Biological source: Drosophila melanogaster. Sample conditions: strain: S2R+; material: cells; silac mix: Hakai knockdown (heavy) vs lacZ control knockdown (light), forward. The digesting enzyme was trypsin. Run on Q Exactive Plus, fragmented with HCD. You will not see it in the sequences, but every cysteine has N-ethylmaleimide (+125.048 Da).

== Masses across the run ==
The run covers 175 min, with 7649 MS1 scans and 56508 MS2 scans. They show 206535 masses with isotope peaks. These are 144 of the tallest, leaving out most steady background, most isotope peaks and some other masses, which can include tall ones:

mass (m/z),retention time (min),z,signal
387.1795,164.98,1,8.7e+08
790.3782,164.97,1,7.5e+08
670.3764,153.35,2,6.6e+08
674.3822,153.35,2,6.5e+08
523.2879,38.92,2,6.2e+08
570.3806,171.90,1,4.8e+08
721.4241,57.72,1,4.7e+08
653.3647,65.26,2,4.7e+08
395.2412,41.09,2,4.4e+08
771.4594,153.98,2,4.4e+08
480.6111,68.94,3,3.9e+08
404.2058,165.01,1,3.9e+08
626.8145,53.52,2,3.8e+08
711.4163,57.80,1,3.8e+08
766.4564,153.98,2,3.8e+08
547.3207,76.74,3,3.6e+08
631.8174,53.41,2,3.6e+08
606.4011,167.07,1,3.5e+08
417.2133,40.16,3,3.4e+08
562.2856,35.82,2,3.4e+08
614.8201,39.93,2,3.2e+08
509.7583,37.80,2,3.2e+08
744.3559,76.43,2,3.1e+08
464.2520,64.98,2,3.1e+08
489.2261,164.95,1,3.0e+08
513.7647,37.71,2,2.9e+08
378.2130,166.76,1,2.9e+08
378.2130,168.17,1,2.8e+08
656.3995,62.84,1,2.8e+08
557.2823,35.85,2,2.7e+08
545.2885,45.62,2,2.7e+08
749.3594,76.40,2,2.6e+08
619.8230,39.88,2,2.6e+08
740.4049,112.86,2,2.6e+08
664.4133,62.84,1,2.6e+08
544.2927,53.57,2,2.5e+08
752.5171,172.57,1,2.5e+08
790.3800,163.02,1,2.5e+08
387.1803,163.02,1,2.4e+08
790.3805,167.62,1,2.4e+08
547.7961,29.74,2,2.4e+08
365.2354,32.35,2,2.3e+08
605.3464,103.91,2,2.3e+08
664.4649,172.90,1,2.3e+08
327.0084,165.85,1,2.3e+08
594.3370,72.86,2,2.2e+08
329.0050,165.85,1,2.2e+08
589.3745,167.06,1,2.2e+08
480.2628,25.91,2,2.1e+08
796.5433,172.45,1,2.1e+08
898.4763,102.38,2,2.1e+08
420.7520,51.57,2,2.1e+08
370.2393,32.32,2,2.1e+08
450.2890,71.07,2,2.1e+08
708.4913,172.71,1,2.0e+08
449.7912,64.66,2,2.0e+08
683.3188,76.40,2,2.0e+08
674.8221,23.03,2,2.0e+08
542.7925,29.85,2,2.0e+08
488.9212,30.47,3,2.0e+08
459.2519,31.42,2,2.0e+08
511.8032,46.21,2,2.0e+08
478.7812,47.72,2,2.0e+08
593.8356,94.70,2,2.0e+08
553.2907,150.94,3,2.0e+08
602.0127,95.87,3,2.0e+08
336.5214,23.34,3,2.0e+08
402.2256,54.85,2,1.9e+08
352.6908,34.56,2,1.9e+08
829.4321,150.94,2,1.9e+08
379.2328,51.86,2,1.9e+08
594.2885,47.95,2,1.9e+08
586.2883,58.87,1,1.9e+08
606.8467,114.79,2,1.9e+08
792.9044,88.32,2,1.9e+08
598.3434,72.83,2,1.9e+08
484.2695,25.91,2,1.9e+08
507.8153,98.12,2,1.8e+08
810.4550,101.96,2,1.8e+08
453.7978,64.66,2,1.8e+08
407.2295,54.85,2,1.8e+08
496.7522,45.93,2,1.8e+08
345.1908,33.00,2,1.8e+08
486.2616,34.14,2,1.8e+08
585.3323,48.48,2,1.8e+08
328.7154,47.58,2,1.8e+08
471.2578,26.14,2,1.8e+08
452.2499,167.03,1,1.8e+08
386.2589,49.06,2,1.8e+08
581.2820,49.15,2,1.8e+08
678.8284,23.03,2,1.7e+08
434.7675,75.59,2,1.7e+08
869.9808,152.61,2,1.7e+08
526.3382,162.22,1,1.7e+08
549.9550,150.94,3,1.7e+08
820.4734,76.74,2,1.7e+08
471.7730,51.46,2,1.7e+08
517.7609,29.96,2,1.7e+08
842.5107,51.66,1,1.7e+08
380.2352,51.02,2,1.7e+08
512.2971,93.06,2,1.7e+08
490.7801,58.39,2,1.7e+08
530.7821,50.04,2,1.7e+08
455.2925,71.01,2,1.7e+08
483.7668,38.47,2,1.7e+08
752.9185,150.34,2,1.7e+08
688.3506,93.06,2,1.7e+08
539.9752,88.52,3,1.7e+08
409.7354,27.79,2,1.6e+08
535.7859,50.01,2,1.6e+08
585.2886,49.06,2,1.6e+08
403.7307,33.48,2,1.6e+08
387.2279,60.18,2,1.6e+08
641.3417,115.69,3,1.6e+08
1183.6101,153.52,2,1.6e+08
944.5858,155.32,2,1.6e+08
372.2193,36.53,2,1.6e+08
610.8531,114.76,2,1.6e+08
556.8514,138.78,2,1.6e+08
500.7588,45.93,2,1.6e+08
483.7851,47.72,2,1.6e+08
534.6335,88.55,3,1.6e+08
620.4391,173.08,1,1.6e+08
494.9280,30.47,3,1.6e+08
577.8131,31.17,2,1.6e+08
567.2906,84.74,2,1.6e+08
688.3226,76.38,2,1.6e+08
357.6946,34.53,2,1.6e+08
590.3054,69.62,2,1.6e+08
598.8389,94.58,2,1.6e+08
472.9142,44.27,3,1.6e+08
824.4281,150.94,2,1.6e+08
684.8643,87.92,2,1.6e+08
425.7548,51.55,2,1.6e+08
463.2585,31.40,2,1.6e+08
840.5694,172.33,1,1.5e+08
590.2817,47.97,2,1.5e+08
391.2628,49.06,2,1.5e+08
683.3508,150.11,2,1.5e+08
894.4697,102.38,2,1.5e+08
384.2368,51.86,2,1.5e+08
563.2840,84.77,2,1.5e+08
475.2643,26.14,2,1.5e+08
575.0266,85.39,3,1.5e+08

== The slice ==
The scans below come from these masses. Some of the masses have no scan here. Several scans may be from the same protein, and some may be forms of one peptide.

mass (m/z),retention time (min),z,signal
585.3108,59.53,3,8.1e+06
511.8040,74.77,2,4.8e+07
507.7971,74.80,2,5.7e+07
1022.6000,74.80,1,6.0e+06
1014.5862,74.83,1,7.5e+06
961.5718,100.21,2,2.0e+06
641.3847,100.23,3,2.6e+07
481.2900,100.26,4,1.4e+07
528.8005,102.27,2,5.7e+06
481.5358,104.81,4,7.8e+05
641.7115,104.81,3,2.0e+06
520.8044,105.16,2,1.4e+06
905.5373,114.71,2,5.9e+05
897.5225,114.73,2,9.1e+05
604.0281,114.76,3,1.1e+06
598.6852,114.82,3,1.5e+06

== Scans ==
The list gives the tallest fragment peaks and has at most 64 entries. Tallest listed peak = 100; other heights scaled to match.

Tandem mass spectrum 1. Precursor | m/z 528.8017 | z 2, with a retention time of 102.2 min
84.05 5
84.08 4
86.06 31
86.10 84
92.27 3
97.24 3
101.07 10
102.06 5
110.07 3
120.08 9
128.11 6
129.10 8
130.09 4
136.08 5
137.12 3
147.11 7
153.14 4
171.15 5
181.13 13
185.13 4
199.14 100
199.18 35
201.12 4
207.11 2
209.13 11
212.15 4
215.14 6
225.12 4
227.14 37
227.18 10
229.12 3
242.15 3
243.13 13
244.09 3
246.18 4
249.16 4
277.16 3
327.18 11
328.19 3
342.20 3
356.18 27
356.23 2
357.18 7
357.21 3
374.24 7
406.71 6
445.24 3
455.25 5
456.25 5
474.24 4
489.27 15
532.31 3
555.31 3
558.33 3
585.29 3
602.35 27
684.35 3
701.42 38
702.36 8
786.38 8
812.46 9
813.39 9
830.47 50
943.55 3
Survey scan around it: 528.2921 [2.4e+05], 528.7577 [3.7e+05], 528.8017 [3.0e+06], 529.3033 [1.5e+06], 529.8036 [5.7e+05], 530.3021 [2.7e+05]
Candidate: [Acetyl]-ALEVLDQVK - leaning
Peak assignments:
84.05 5 immonium E-H2O
84.08 4 immonium K-NH3
86.06 31 a1
86.10 84 immonium L/I
92.27 3 n/a
97.24 3 n/a
101.07 10 immonium Q
102.06 5 immonium E
110.07 3 n/a
120.08 9 n/a
128.11 6 n/a
129.10 8 y1-H2O
130.09 4 y1-NH3
136.08 5 n/a
137.12 3 n/a
147.11 7 y1
153.14 4 n/a
171.15 5 n/a
181.13 13 n/a
185.13 4 n/a
199.14 100 a2
199.18 35 n/a
201.12 4 internal EV-CO
207.11 2 n/a
209.13 11 b2-H2O
212.15 4 n/a
215.14 6 internal LE-CO
225.12 4 internal LE-H2O
227.14 37 b2
227.18 10 n/a
229.12 3 internal EV
242.15 3 n/a
243.13 13 internal LE
244.09 3 internal DQ
246.18 4 y2
249.16 4 n/a
277.16 3 n/a
327.18 11 n/a
328.19 3 a3
342.20 3 internal LEV
356.18 27 b3
356.23 2 y3-H2O
357.18 7 internal LDQ
357.21 3 y3-NH3
374.24 7 y3
406.71 6 n/a
445.24 3 n/a
455.25 5 b4
456.25 5 internal VLDQ
474.24 4 n/a
489.27 15 y4
532.31 3 n/a
555.31 3 n/a
558.33 3 n/a
585.29 3 n/a
602.35 27 y5
684.35 3 n/a
701.42 38 y6
702.36 8 n/a
786.38 8 n/a
812.46 9 y7-H2O
813.39 9 n/a
830.47 50 y7
943.55 3 y8

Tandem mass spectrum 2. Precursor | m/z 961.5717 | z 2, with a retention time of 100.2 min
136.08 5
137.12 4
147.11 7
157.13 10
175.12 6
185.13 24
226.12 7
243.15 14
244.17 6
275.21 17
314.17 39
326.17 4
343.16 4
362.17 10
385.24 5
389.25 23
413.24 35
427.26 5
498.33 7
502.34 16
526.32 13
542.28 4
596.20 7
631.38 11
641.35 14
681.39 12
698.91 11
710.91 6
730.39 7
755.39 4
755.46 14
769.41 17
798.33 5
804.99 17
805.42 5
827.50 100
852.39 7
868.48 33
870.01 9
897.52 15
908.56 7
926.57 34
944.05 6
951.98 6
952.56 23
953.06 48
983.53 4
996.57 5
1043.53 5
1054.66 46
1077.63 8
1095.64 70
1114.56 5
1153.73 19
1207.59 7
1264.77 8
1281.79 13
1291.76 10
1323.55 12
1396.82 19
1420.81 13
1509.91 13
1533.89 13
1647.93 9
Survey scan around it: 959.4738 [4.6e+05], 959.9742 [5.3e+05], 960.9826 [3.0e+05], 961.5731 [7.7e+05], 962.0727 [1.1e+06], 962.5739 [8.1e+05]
Candidate: ALEVLDQVKVPVEINKK - confident
Peak assignments:
136.08 5 n/a
137.12 4 n/a
147.11 7 y1
157.13 10 a2
175.12 6 n/a
185.13 24 b2
226.12 7 n/a
243.15 14 internal NK
244.17 6 n/a
275.21 17 y2
314.17 39 b3
326.17 4 internal PVE
343.16 4 internal DQV
362.17 10 n/a
385.24 5 a4
389.25 23 y3
413.24 35 b4
427.26 5 n/a
498.33 7 a5
502.34 16 y4
526.32 13 b5
542.28 4 n/a
596.20 7 n/a
631.38 11 y5
641.35 14 b6
681.39 12 internal PVEINK
698.91 11 y12^2+
710.91 6 b13^2+
730.39 7 n/a
755.39 4 n/a
755.46 14 y13^2+
769.41 17 b7
798.33 5 n/a
804.99 17 y14^2+
805.42 5 n/a
827.50 100 y7
852.39 7 n/a
868.48 33 b8
870.01 9 n/a
897.52 15 n/a
908.56 7 y8-H2O
926.57 34 y8
944.05 6 n/a
951.98 6 n/a
952.56 23 precursor-H2O^2+
953.06 48 precursor-NH3^2+
983.53 4 n/a
996.57 5 b9
1043.53 5 n/a
1054.66 46 y9
1077.63 8 b10-H2O
1095.64 70 b10
1114.56 5 n/a
1153.73 19 y10
1207.59 7 n/a
1264.77 8 y11-NH3
1281.79 13 y11
1291.76 10 b12
1323.55 12 n/a
1396.82 19 y12
1420.81 13 b13
1509.91 13 y13
1533.89 13 b14
1647.93 9 b15

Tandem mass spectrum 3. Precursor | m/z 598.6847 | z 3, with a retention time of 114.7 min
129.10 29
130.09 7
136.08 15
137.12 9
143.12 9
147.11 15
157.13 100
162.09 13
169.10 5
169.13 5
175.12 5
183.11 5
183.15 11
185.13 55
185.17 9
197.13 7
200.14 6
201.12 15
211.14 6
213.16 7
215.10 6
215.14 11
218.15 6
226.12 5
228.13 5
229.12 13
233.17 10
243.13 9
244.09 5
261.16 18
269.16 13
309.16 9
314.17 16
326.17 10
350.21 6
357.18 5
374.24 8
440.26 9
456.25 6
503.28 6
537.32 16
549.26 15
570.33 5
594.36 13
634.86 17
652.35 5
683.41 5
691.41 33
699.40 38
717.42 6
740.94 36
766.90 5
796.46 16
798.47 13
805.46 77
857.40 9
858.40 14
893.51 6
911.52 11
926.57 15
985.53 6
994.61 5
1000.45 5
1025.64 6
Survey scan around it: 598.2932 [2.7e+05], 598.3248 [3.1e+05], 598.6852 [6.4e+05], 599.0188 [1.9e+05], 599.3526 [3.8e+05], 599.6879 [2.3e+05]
Compared with scan 2, this peptide measures about 128.10 Da lighter. The peaks in common include that scan's b2, b3 and y1. Moved by the same mass: that scan's y3 to 261.16 (y2 here), y4 to 374.24 (y3 here), y5 to 503.28 (y4 here), y7 to 699.40 (y6 here), y8 to 798.47 (y7 here).
Candidate: ALEVLDQVKVPVEINK - confident
Peak assignments:
129.10 29 y1-H2O
130.09 7 y1-NH3
136.08 15 n/a
137.12 9 n/a
143.12 9 n/a
147.11 15 y1
157.13 100 a2
162.09 13 n/a
169.10 5 n/a
169.13 5 internal VP-CO
175.12 5 n/a
183.11 5 n/a
183.15 11 n/a
185.13 55 b2
185.17 9 internal VL-CO
197.13 7 internal VP
200.14 6 internal QV-CO
201.12 15 internal EV-CO
211.14 6 n/a
213.16 7 internal VL
215.10 6 n/a
215.14 11 internal LE-CO
218.15 6 n/a
226.12 5 n/a
228.13 5 internal QV
229.12 13 internal EV
233.17 10 n/a
243.13 9 internal LE
244.09 5 internal DQ
261.16 18 y2
269.16 13 n/a
309.16 9 n/a
314.17 16 b3
326.17 10 internal PVE
350.21 6 y6^2+
357.18 5 internal LDQ
374.24 8 y3
440.26 9 n/a
456.25 6 internal VLDQ
503.28 6 y4
537.32 16 n/a
549.26 15 n/a
570.33 5 n/a
594.36 13 n/a
634.86 17 y11^2+
652.35 5 n/a
683.41 5 n/a
691.41 33 y12^2+
699.40 38 y6
717.42 6 n/a
740.94 36 y13^2+
766.90 5 n/a
796.46 16 y14-H2O^2+
798.47 13 y7
805.46 77 y14^2+
857.40 9 n/a
858.40 14 n/a
893.51 6 n/a
911.52 11 n/a
926.57 15 y8
985.53 6 n/a
994.61 5 n/a
1000.45 5 n/a
1025.64 6 y9

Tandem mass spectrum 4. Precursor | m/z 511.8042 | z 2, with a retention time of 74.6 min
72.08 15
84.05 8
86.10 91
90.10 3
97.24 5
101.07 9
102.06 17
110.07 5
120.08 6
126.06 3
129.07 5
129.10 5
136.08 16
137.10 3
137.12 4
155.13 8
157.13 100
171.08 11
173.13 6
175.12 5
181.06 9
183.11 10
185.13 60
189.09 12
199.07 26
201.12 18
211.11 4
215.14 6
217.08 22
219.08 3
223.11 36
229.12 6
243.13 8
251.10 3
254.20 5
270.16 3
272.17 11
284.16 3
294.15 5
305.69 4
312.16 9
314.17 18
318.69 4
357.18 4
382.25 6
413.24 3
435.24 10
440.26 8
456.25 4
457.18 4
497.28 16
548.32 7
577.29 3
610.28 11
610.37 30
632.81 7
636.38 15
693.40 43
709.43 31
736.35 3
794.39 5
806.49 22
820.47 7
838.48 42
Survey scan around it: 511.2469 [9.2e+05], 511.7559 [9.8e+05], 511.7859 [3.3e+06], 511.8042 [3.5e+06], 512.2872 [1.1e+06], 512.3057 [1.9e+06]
Against scan 3, the neutral mass is about 771.44 Da lighter. The peaks in common include scan 3's b2 and b3. Moved by the same mass, divided by the ion's charge: that scan's y8 to 155.13 (y1 here), y9 to 254.20 (y2 here), y12^2+ to 305.69 (y5^2+ here).
Candidate: ALEVLDQVK[Label:13C(6)15N(2)] - confident
Peak assignments:
72.08 15 immonium V
84.05 8 immonium E-H2O
86.10 91 immonium L/I
90.10 3 n/a
97.24 5 n/a
101.07 9 immonium Q
102.06 17 immonium E
110.07 5 n/a
120.08 6 n/a
126.06 3 n/a
129.07 5 n/a
129.10 5 n/a
136.08 16 n/a
137.10 3 n/a
137.12 4 y1-H2O
155.13 8 y1
157.13 100 a2
171.08 11 n/a
173.13 6 n/a
175.12 5 n/a
181.06 9 n/a
183.11 10 n/a
185.13 60 b2
189.09 12 n/a
199.07 26 n/a
201.12 18 internal EV-CO
211.11 4 internal EV-H2O
215.14 6 internal LE-CO
217.08 22 n/a
219.08 3 n/a
223.11 36 n/a
229.12 6 internal EV
243.13 8 internal LE
251.10 3 n/a
254.20 5 y2
270.16 3 n/a
272.17 11 n/a
284.16 3 n/a
294.15 5 n/a
305.69 4 y5^2+
312.16 9 n/a
314.17 18 b3
318.69 4 n/a
357.18 4 internal LDQ
382.25 6 y3
413.24 3 b4
435.24 10 n/a
440.26 8 n/a
456.25 4 internal VLDQ
457.18 4 n/a
497.28 16 y4
548.32 7 n/a
577.29 3 n/a
610.28 11 n/a
610.37 30 y5
632.81 7 n/a
636.38 15 n/a
693.40 43 n/a
709.43 31 y6
736.35 3 n/a
794.39 5 n/a
806.49 22 n/a
820.47 7 y7-H2O
838.48 42 y7

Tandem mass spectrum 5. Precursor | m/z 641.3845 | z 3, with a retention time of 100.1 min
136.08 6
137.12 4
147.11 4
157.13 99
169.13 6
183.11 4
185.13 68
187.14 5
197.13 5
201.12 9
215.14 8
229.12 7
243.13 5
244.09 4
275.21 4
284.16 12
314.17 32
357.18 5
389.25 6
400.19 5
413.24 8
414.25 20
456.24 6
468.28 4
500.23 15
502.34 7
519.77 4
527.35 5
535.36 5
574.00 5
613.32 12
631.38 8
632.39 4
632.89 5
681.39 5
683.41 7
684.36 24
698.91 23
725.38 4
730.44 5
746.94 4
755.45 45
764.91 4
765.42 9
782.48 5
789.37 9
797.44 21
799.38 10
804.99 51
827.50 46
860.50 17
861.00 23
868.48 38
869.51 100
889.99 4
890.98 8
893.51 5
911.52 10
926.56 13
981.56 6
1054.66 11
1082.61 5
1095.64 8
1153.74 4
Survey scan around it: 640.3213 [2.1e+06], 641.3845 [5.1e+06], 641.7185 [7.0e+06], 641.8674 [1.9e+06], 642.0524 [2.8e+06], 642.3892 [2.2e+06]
Same neutral mass as scan 2, in a different charge state and at about the same time. Recurring here: scan 2's y5, y7, y8, y9, y10, y12^2+, y13^2+ and y14^2+.
Candidate: ALEVLDQVKVPVEINKK - confident
Peak assignments:
136.08 6 n/a
137.12 4 n/a
147.11 4 y1
157.13 99 a2
169.13 6 internal VP-CO
183.11 4 n/a
185.13 68 b2
187.14 5 n/a
197.13 5 internal VP
201.12 9 internal EV-CO
215.14 8 internal LE-CO
229.12 7 internal EV
243.13 5 internal LE
244.09 4 internal DQ
275.21 4 y2
284.16 12 n/a
314.17 32 b3
357.18 5 internal LDQ
389.25 6 y3
400.19 5 n/a
413.24 8 b4
414.25 20 y7^2+
456.24 6 internal VLDQ
468.28 4 n/a
500.23 15 n/a
502.34 7 y4
519.77 4 n/a
527.35 5 n/a
535.36 5 n/a
574.00 5 n/a
613.32 12 n/a
631.38 8 y5
632.39 4 y11-H2O^2+
632.89 5 y11-NH3^2+
681.39 5 internal PVEINK
683.41 7 n/a
684.36 24 n/a
698.91 23 y12^2+
725.38 4 n/a
730.44 5 y6
746.94 4 y13-NH3^2+
755.45 45 y13^2+
764.91 4 n/a
765.42 9 n/a
782.48 5 n/a
789.37 9 n/a
797.44 21 n/a
799.38 10 n/a
804.99 51 y14^2+
827.50 46 y7
860.50 17 y15-H2O^2+
861.00 23 y15-NH3^2+
868.48 38 b8
869.51 100 y15^2+
889.99 4 n/a
890.98 8 n/a
893.51 5 n/a
911.52 10 n/a
926.56 13 y8
981.56 6 n/a
1054.66 11 y9
1082.61 5 n/a
1095.64 8 b10
1153.74 4 y10

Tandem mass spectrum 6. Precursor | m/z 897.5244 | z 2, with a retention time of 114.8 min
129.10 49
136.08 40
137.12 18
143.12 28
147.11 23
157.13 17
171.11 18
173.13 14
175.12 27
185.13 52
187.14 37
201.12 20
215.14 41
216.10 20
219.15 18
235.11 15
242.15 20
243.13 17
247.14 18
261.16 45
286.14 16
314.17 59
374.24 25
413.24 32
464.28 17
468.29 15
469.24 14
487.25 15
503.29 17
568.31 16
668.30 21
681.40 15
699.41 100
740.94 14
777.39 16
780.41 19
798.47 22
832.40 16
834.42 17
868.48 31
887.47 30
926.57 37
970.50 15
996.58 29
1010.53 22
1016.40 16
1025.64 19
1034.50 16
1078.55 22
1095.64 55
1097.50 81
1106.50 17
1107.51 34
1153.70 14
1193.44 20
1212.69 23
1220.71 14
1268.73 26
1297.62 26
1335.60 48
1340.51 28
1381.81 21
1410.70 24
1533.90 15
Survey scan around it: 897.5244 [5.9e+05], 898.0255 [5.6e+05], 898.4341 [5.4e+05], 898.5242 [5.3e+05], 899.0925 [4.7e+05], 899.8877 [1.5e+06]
Same neutral mass as scan 3, in a different charge state and at about the same time. Recurring here: scan 3's y2, y3, y4, y6, y7, y8, y9 and y13^2+.
Candidate: ALEVLDQVKVPVEINK - confident
Peak assignments:
129.10 49 y1-H2O
136.08 40 n/a
137.12 18 n/a
143.12 28 n/a
147.11 23 y1
157.13 17 a2
171.11 18 n/a
173.13 14 n/a
175.12 27 n/a
185.13 52 b2
187.14 37 n/a
201.12 20 n/a
215.14 41 n/a
216.10 20 n/a
219.15 18 n/a
235.11 15 n/a
242.15 20 n/a
243.13 17 n/a
247.14 18 n/a
261.16 45 y2
286.14 16 n/a
314.17 59 b3
374.24 25 y3
413.24 32 b4
464.28 17 n/a
468.29 15 n/a
469.24 14 n/a
487.25 15 n/a
503.29 17 y4
568.31 16 n/a
668.30 21 n/a
681.40 15 y6-H2O
699.41 100 y6
740.94 14 y13^2+
777.39 16 n/a
780.41 19 n/a
798.47 22 y7
832.40 16 n/a
834.42 17 n/a
868.48 31 b8
887.47 30 n/a
926.57 37 y8
970.50 15 n/a
996.58 29 b9
1010.53 22 n/a
1016.40 16 n/a
1025.64 19 y9
1034.50 16 n/a
1078.55 22 n/a
1095.64 55 b10
1097.50 81 n/a
1106.50 17 n/a
1107.51 34 n/a
1153.70 14 y10
1193.44 20 n/a
1212.69 23 n/a
1220.71 14 n/a
1268.73 26 y11
1297.62 26 n/a
1335.60 48 n/a
1340.51 28 n/a
1381.81 21 y12
1410.70 24 n/a
1533.90 15 b14

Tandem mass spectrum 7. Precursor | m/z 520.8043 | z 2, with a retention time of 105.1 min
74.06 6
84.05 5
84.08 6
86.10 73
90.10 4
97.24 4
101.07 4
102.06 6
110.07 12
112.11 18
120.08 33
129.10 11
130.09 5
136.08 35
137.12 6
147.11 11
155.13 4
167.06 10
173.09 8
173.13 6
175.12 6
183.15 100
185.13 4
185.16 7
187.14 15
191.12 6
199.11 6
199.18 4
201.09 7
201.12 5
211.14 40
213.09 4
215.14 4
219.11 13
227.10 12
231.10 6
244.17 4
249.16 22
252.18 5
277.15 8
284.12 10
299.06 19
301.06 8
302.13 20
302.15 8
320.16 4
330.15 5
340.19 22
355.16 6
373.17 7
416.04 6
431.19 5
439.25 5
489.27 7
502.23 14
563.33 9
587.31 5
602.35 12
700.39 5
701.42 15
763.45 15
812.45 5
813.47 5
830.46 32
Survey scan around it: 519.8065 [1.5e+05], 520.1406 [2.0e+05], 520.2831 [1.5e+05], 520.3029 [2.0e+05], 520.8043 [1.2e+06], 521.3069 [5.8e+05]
Candidate: [Delta:H(2)C(2)]-ALEVLDQVK - leaning
Peak assignments:
74.06 6 n/a
84.05 5 immonium E-H2O
84.08 6 immonium K-NH3
86.10 73 immonium L/I
90.10 4 n/a
97.24 4 n/a
101.07 4 immonium Q
102.06 6 immonium E
110.07 12 n/a
112.11 18 n/a
120.08 33 n/a
129.10 11 y1-H2O
130.09 5 y1-NH3
136.08 35 n/a
137.12 6 n/a
147.11 11 y1
155.13 4 n/a
167.06 10 n/a
173.09 8 n/a
173.13 6 n/a
175.12 6 n/a
183.15 100 a2
185.13 4 n/a
185.16 7 n/a
187.14 15 n/a
191.12 6 n/a
199.11 6 n/a
199.18 4 n/a
201.09 7 n/a
201.12 5 n/a
211.14 40 b2
213.09 4 n/a
215.14 4 n/a
219.11 13 n/a
227.10 12 n/a
231.10 6 n/a
244.17 4 n/a
249.16 22 n/a
252.18 5 n/a
277.15 8 n/a
284.12 10 n/a
299.06 19 n/a
301.06 8 n/a
302.13 20 n/a
302.15 8 n/a
320.16 4 n/a
330.15 5 n/a
340.19 22 b3
355.16 6 n/a
373.17 7 n/a
416.04 6 n/a
431.19 5 n/a
439.25 5 b4
489.27 7 y4
502.23 14 n/a
563.33 9 n/a
587.31 5 n/a
602.35 12 y5
700.39 5 n/a
701.42 15 y6
763.45 15 n/a
812.45 5 y7-H2O
813.47 5 n/a
830.46 32 y7

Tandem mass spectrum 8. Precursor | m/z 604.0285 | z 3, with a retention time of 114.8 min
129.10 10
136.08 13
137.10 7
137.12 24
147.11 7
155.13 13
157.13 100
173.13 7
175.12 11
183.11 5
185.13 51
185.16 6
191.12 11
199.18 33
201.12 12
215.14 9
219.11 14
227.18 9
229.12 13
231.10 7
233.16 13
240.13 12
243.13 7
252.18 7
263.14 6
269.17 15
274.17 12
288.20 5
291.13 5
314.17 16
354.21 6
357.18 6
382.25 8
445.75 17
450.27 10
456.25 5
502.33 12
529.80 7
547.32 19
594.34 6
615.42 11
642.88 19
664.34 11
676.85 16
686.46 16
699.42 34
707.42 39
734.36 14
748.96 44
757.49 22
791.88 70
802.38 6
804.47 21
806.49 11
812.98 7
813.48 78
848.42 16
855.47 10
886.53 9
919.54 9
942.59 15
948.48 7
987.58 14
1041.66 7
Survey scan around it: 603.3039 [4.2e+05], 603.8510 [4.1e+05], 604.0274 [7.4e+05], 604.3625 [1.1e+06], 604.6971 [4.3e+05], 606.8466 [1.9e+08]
Against scan 6, the neutral mass is about 16.03 Da heavier. The peaks in common include scan 6's b2 and b3. Moved by the same mass, divided by the ion's charge: scan 6's y8 to 942.59, y9 to 1041.66, y13^2+ to 748.96.
Candidate: ALEVLDQVK[Label:13C(6)15N(2)]VPVEINK[Label:13C(6)15N(2)] - confident
Peak assignments:
129.10 10 n/a
136.08 13 n/a
137.10 7 n/a
137.12 24 y1-H2O
147.11 7 n/a
155.13 13 y1
157.13 100 a2
173.13 7 n/a
175.12 11 n/a
183.11 5 n/a
185.13 51 b2
185.16 6 n/a
191.12 11 n/a
199.18 33 n/a
201.12 12 internal EV-CO
215.14 9 internal LE-CO
219.11 14 n/a
227.18 9 n/a
229.12 13 internal EV
231.10 7 n/a
233.16 13 n/a
240.13 12 n/a
243.13 7 internal LE
252.18 7 n/a
263.14 6 n/a
269.17 15 y2
274.17 12 n/a
288.20 5 n/a
291.13 5 n/a
314.17 16 b3
354.21 6 y6^2+
357.18 6 internal LDQ
382.25 8 y3
445.75 17 n/a
450.27 10 n/a
456.25 5 internal VLDQ
502.33 12 n/a
529.80 7 n/a
547.32 19 n/a
594.34 6 n/a
615.42 11 n/a
642.88 19 y11^2+
664.34 11 n/a
676.85 16 n/a
686.46 16 n/a
699.42 34 y12^2+
707.42 39 y6
734.36 14 n/a
748.96 44 y13^2+
757.49 22 n/a
791.88 70 n/a
802.38 6 n/a
804.47 21 y14-H2O^2+
806.49 11 y7
812.98 7 n/a
813.48 78 y14^2+
848.42 16 n/a
855.47 10 n/a
886.53 9 n/a
919.54 9 n/a
942.59 15 y8
948.48 7 n/a
987.58 14 n/a
1041.66 7 y9

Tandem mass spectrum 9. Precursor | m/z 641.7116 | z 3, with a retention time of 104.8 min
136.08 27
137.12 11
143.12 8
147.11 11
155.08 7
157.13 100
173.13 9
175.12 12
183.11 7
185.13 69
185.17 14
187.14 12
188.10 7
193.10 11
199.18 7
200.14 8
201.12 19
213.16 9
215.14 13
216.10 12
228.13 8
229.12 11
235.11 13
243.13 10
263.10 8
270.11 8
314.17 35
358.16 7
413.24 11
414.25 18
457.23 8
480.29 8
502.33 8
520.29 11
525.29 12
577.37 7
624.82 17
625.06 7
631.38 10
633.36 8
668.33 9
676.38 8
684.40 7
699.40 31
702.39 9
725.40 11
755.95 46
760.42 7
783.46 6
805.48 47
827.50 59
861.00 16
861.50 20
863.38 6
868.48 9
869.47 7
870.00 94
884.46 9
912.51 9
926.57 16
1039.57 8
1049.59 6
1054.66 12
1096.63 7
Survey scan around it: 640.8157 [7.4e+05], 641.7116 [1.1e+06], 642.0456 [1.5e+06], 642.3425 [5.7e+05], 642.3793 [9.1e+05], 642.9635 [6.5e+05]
Against scan 5, this peptide measures about 0.98 Da heavier. Recurring here: scan 5's b4, y1, y4, y5, y7, y7^2+, y8 and y9. Shifted by that mass, divided by the ion's charge: that scan's b8 to 869.47, b10 to 1096.63, y12^2+ to 699.40, y13^2+ to 755.95, y14^2+ to 805.48.
Candidate: ALEVLDQ[Deamidated]VKVPVEINKK - confident
Peak assignments:
136.08 27 n/a
137.12 11 n/a
143.12 8 n/a
147.11 11 y1
155.08 7 n/a
157.13 100 a2
173.13 9 n/a
175.12 12 n/a
183.11 7 n/a
185.13 69 b2
185.17 14 internal VL-CO
187.14 12 n/a
188.10 7 n/a
193.10 11 n/a
199.18 7 n/a
200.14 8 internal IN-CO
201.12 19 internal EV-CO
213.16 9 internal VL
215.14 13 internal LE-CO
216.10 12 n/a
228.13 8 internal IN
229.12 11 internal EV
235.11 13 n/a
243.13 10 internal LE
263.10 8 n/a
270.11 8 n/a
314.17 35 b3
358.16 7 internal LDQ[Deamidated]
413.24 11 b4
414.25 18 y7^2+
457.23 8 internal EVLD
480.29 8 n/a
502.33 8 y4
520.29 11 n/a
525.29 12 n/a
577.37 7 y10^2+
624.82 17 n/a
625.06 7 n/a
631.38 10 y5
633.36 8 n/a
668.33 9 n/a
676.38 8 n/a
684.40 7 n/a
699.40 31 y12^2+
702.39 9 b13-H2O^2+
725.40 11 n/a
755.95 46 y13^2+
760.42 7 n/a
783.46 6 n/a
805.48 47 y14^2+
827.50 59 y7
861.00 16 y15-H2O^2+
861.50 20 y15-H2O^2+ iso1
863.38 6 n/a
868.48 9 n/a
869.47 7 b8
870.00 94 y15^2+
884.46 9 n/a
912.51 9 n/a
926.57 16 y8
1039.57 8 n/a
1049.59 6 n/a
1054.66 12 y9
1096.63 7 b10

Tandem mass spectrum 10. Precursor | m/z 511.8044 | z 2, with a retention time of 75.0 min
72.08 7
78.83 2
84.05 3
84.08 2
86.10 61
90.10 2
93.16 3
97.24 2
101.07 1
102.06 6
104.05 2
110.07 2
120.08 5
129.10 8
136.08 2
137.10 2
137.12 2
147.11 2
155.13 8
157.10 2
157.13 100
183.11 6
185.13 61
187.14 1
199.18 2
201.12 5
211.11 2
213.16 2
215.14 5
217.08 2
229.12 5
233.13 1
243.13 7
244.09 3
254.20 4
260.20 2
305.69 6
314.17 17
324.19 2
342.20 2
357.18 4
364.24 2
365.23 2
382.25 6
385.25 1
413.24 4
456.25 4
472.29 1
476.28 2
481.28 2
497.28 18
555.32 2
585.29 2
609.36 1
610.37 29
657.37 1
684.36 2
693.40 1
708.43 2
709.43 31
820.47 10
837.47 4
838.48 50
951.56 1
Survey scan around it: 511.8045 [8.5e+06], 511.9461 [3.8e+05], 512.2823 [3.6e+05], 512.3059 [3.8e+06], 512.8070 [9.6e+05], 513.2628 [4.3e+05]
Same precursor as scan 4 and at about the same time. Recurring here: scan 4's y1, y2, y3, y4, y5, y5^2+, y6 and y7.
Candidate: ALEVLDQVK[Label:13C(6)15N(2)] - confident
Peak assignments:
72.08 7 immonium V
78.83 2 n/a
84.05 3 immonium E-H2O
84.08 2 n/a
86.10 61 immonium L/I
90.10 2 n/a
93.16 3 n/a
97.24 2 n/a
101.07 1 immonium Q
102.06 6 immonium E
104.05 2 n/a
110.07 2 n/a
120.08 5 n/a
129.10 8 n/a
136.08 2 n/a
137.10 2 n/a
137.12 2 y1-H2O
147.11 2 n/a
155.13 8 y1
157.10 2 n/a
157.13 100 a2
183.11 6 n/a
185.13 61 b2
187.14 1 n/a
199.18 2 n/a
201.12 5 internal EV-CO
211.11 2 internal EV-H2O
213.16 2 internal VL
215.14 5 internal LE-CO
217.08 2 n/a
229.12 5 internal EV
233.13 1 n/a
243.13 7 internal LE
244.09 3 internal DQ
254.20 4 y2
260.20 2 n/a
305.69 6 y5^2+
314.17 17 b3
324.19 2 internal LEV-H2O
342.20 2 internal LEV
357.18 4 internal LDQ
364.24 2 y3-H2O
365.23 2 y3-NH3
382.25 6 y3
385.25 1 a4
413.24 4 b4
456.25 4 internal VLDQ
472.29 1 n/a
476.28 2 y8^2+
481.28 2 n/a
497.28 18 y4
555.32 2 n/a
585.29 2 n/a
609.36 1 n/a
610.37 29 y5
657.37 1 n/a
684.36 2 n/a
693.40 1 n/a
708.43 2 n/a
709.43 31 y6
820.47 10 y7-H2O
837.47 4 n/a
838.48 50 y7
951.56 1 y8

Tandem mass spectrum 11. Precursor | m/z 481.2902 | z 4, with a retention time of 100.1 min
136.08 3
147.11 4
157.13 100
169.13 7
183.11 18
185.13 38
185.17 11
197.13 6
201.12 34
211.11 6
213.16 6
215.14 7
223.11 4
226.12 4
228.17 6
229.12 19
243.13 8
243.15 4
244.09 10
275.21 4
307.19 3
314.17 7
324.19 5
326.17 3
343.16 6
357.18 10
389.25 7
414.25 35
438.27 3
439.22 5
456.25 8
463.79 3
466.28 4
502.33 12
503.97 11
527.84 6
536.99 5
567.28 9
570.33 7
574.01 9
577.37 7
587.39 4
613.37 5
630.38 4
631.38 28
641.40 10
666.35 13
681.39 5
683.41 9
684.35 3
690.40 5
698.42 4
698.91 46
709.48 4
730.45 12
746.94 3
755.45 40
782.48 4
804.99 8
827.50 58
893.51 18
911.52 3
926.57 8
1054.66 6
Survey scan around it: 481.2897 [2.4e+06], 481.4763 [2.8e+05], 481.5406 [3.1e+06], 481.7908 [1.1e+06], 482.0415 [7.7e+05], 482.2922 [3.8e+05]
Same neutral mass as scan 5, at another charge and at about the same time. The peaks in common include scan 5's y6, y7, y7^2+, y8, y9, y12^2+, y13^2+ and y14^2+.
Candidate: ALEVLDQVKVPVEINKK - confident
Peak assignments:
136.08 3 n/a
147.11 4 y1
157.13 100 a2
169.13 7 internal VP-CO
183.11 18 n/a
185.13 38 b2
185.17 11 internal VL-CO
197.13 6 internal VP
201.12 34 internal EV-CO
211.11 6 internal EV-H2O
213.16 6 internal VL
215.14 7 internal LE-CO
223.11 4 n/a
226.12 4 n/a
228.17 6 internal VK
229.12 19 internal EV
243.13 8 internal LE
243.15 4 internal NK
244.09 10 internal DQ
275.21 4 y2
307.19 3 y5-H2O^2+
314.17 7 b3
324.19 5 n/a
326.17 3 internal PVE
343.16 6 internal DQV
357.18 10 internal LDQ
389.25 7 y3
414.25 35 y7^2+
438.27 3 n/a
439.22 5 n/a
456.25 8 internal VLDQ
463.79 3 y8^2+
466.28 4 y12^3+
502.33 12 y4
503.97 11 y13^3+
527.84 6 y9^2+
536.99 5 y14^3+
567.28 9 n/a
570.33 7 n/a
574.01 9 n/a
577.37 7 y10^2+
587.39 4 n/a
613.37 5 y5-H2O
630.38 4 n/a
631.38 28 y5
641.40 10 y11^2+
666.35 13 n/a
681.39 5 internal PVEINK
683.41 9 n/a
684.35 3 n/a
690.40 5 y12-NH3^2+
698.42 4 n/a
698.91 46 y12^2+
709.48 4 n/a
730.45 12 y6
746.94 3 y13-NH3^2+
755.45 40 y13^2+
782.48 4 n/a
804.99 8 y14^2+
827.50 58 y7
893.51 18 n/a
911.52 3 n/a
926.57 8 y8
1054.66 6 y9

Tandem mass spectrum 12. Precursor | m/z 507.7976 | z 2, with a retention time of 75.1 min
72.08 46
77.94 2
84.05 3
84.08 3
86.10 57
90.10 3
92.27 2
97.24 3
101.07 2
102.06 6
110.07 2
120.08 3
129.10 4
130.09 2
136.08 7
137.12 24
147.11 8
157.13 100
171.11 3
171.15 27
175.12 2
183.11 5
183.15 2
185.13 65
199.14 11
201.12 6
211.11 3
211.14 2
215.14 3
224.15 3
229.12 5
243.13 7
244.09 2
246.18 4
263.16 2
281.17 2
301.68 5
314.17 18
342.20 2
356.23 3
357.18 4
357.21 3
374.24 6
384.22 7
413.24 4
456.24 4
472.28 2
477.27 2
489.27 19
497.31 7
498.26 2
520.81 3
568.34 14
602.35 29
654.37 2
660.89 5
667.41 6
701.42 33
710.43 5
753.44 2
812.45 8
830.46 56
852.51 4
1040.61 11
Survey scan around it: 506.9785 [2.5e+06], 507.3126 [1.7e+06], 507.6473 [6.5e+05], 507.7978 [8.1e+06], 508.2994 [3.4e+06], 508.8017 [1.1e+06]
Relative to scan 4, this peptide measures about 8.01 Da lighter. Shared peaks include scan 4's b2, b3 and b4. Moved by the same mass: that scan's y1 to 147.11, y2 to 246.18, y3 to 374.24, y4 to 489.27, y5 to 602.35.
Candidate: ALEVLDQVK - confident
Peak assignments:
72.08 46 immonium V
77.94 2 n/a
84.05 3 immonium E-H2O
84.08 3 immonium K-NH3
86.10 57 immonium L/I
90.10 3 n/a
92.27 2 n/a
97.24 3 n/a
101.07 2 immonium Q
102.06 6 immonium E
110.07 2 n/a
120.08 3 n/a
129.10 4 y1-H2O
130.09 2 y1-NH3
136.08 7 n/a
137.12 24 n/a
147.11 8 y1
157.13 100 a2
171.11 3 n/a
171.15 27 n/a
175.12 2 n/a
183.11 5 n/a
183.15 2 n/a
185.13 65 b2
199.14 11 n/a
201.12 6 internal EV-CO
211.11 3 internal EV-H2O
211.14 2 n/a
215.14 3 internal LE-CO
224.15 3 n/a
229.12 5 internal EV
243.13 7 internal LE
244.09 2 internal DQ
246.18 4 y2
263.16 2 n/a
281.17 2 n/a
301.68 5 y5^2+
314.17 18 b3
342.20 2 internal LEV
356.23 3 y3-H2O
357.18 4 internal LDQ
357.21 3 y3-NH3
374.24 6 y3
384.22 7 n/a
413.24 4 b4
456.24 4 internal VLDQ
472.28 2 y8^2+
477.27 2 n/a
489.27 19 y4
497.31 7 n/a
498.26 2 n/a
520.81 3 n/a
568.34 14 n/a
602.35 29 y5
654.37 2 n/a
660.89 5 n/a
667.41 6 n/a
701.42 33 y6
710.43 5 n/a
753.44 2 n/a
812.45 8 y7-H2O
830.46 56 y7
852.51 4 n/a
1040.61 11 n/a

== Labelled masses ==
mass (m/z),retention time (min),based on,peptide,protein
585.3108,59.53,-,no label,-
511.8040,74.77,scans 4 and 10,ALEVLDQVK[Label:13C(6)15N(2)],CCT6
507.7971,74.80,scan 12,ALEVLDQVK,CCT6
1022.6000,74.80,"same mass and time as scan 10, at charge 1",ALEVLDQVK[Label:13C(6)15N(2)],CCT6
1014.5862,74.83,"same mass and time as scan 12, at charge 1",ALEVLDQVK,CCT6
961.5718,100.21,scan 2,ALEVLDQVKVPVEINKK,CCT6
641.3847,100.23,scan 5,ALEVLDQVKVPVEINKK,CCT6
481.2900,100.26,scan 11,ALEVLDQVKVPVEINKK,CCT6
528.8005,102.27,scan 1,[Acetyl]-ALEVLDQVK (uncertain),"CCT6, if the peptide is right"
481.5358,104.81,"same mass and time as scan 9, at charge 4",ALEVLDQ[Deamidated]VKVPVEINKK,CCT6
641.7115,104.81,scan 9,ALEVLDQ[Deamidated]VKVPVEINKK,CCT6
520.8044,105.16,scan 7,[Delta:H(2)C(2)]-ALEVLDQVK (uncertain),"CCT6, if the peptide is right"
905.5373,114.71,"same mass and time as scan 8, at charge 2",ALEVLDQVK[Label:13C(6)15N(2)]VPVEINK[Label:13C(6)15N(2)],CCT6
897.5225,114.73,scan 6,ALEVLDQVKVPVEINK,CCT6
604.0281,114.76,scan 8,ALEVLDQVK[Label:13C(6)15N(2)]VPVEINK[Label:13C(6)15N(2)],CCT6
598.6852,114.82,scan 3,ALEVLDQVKVPVEINK,CCT6

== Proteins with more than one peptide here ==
- Scans 2, 3, 4, 5, 6, 8, 9, 10, 11 and 12: 3 peptides of Chaperonin containing TCP1 subunit 6 (CCT6, Q9VXQ5). These scans cover residues 130-146 of its 533 residues. Scans 1 and 7 may belong here too.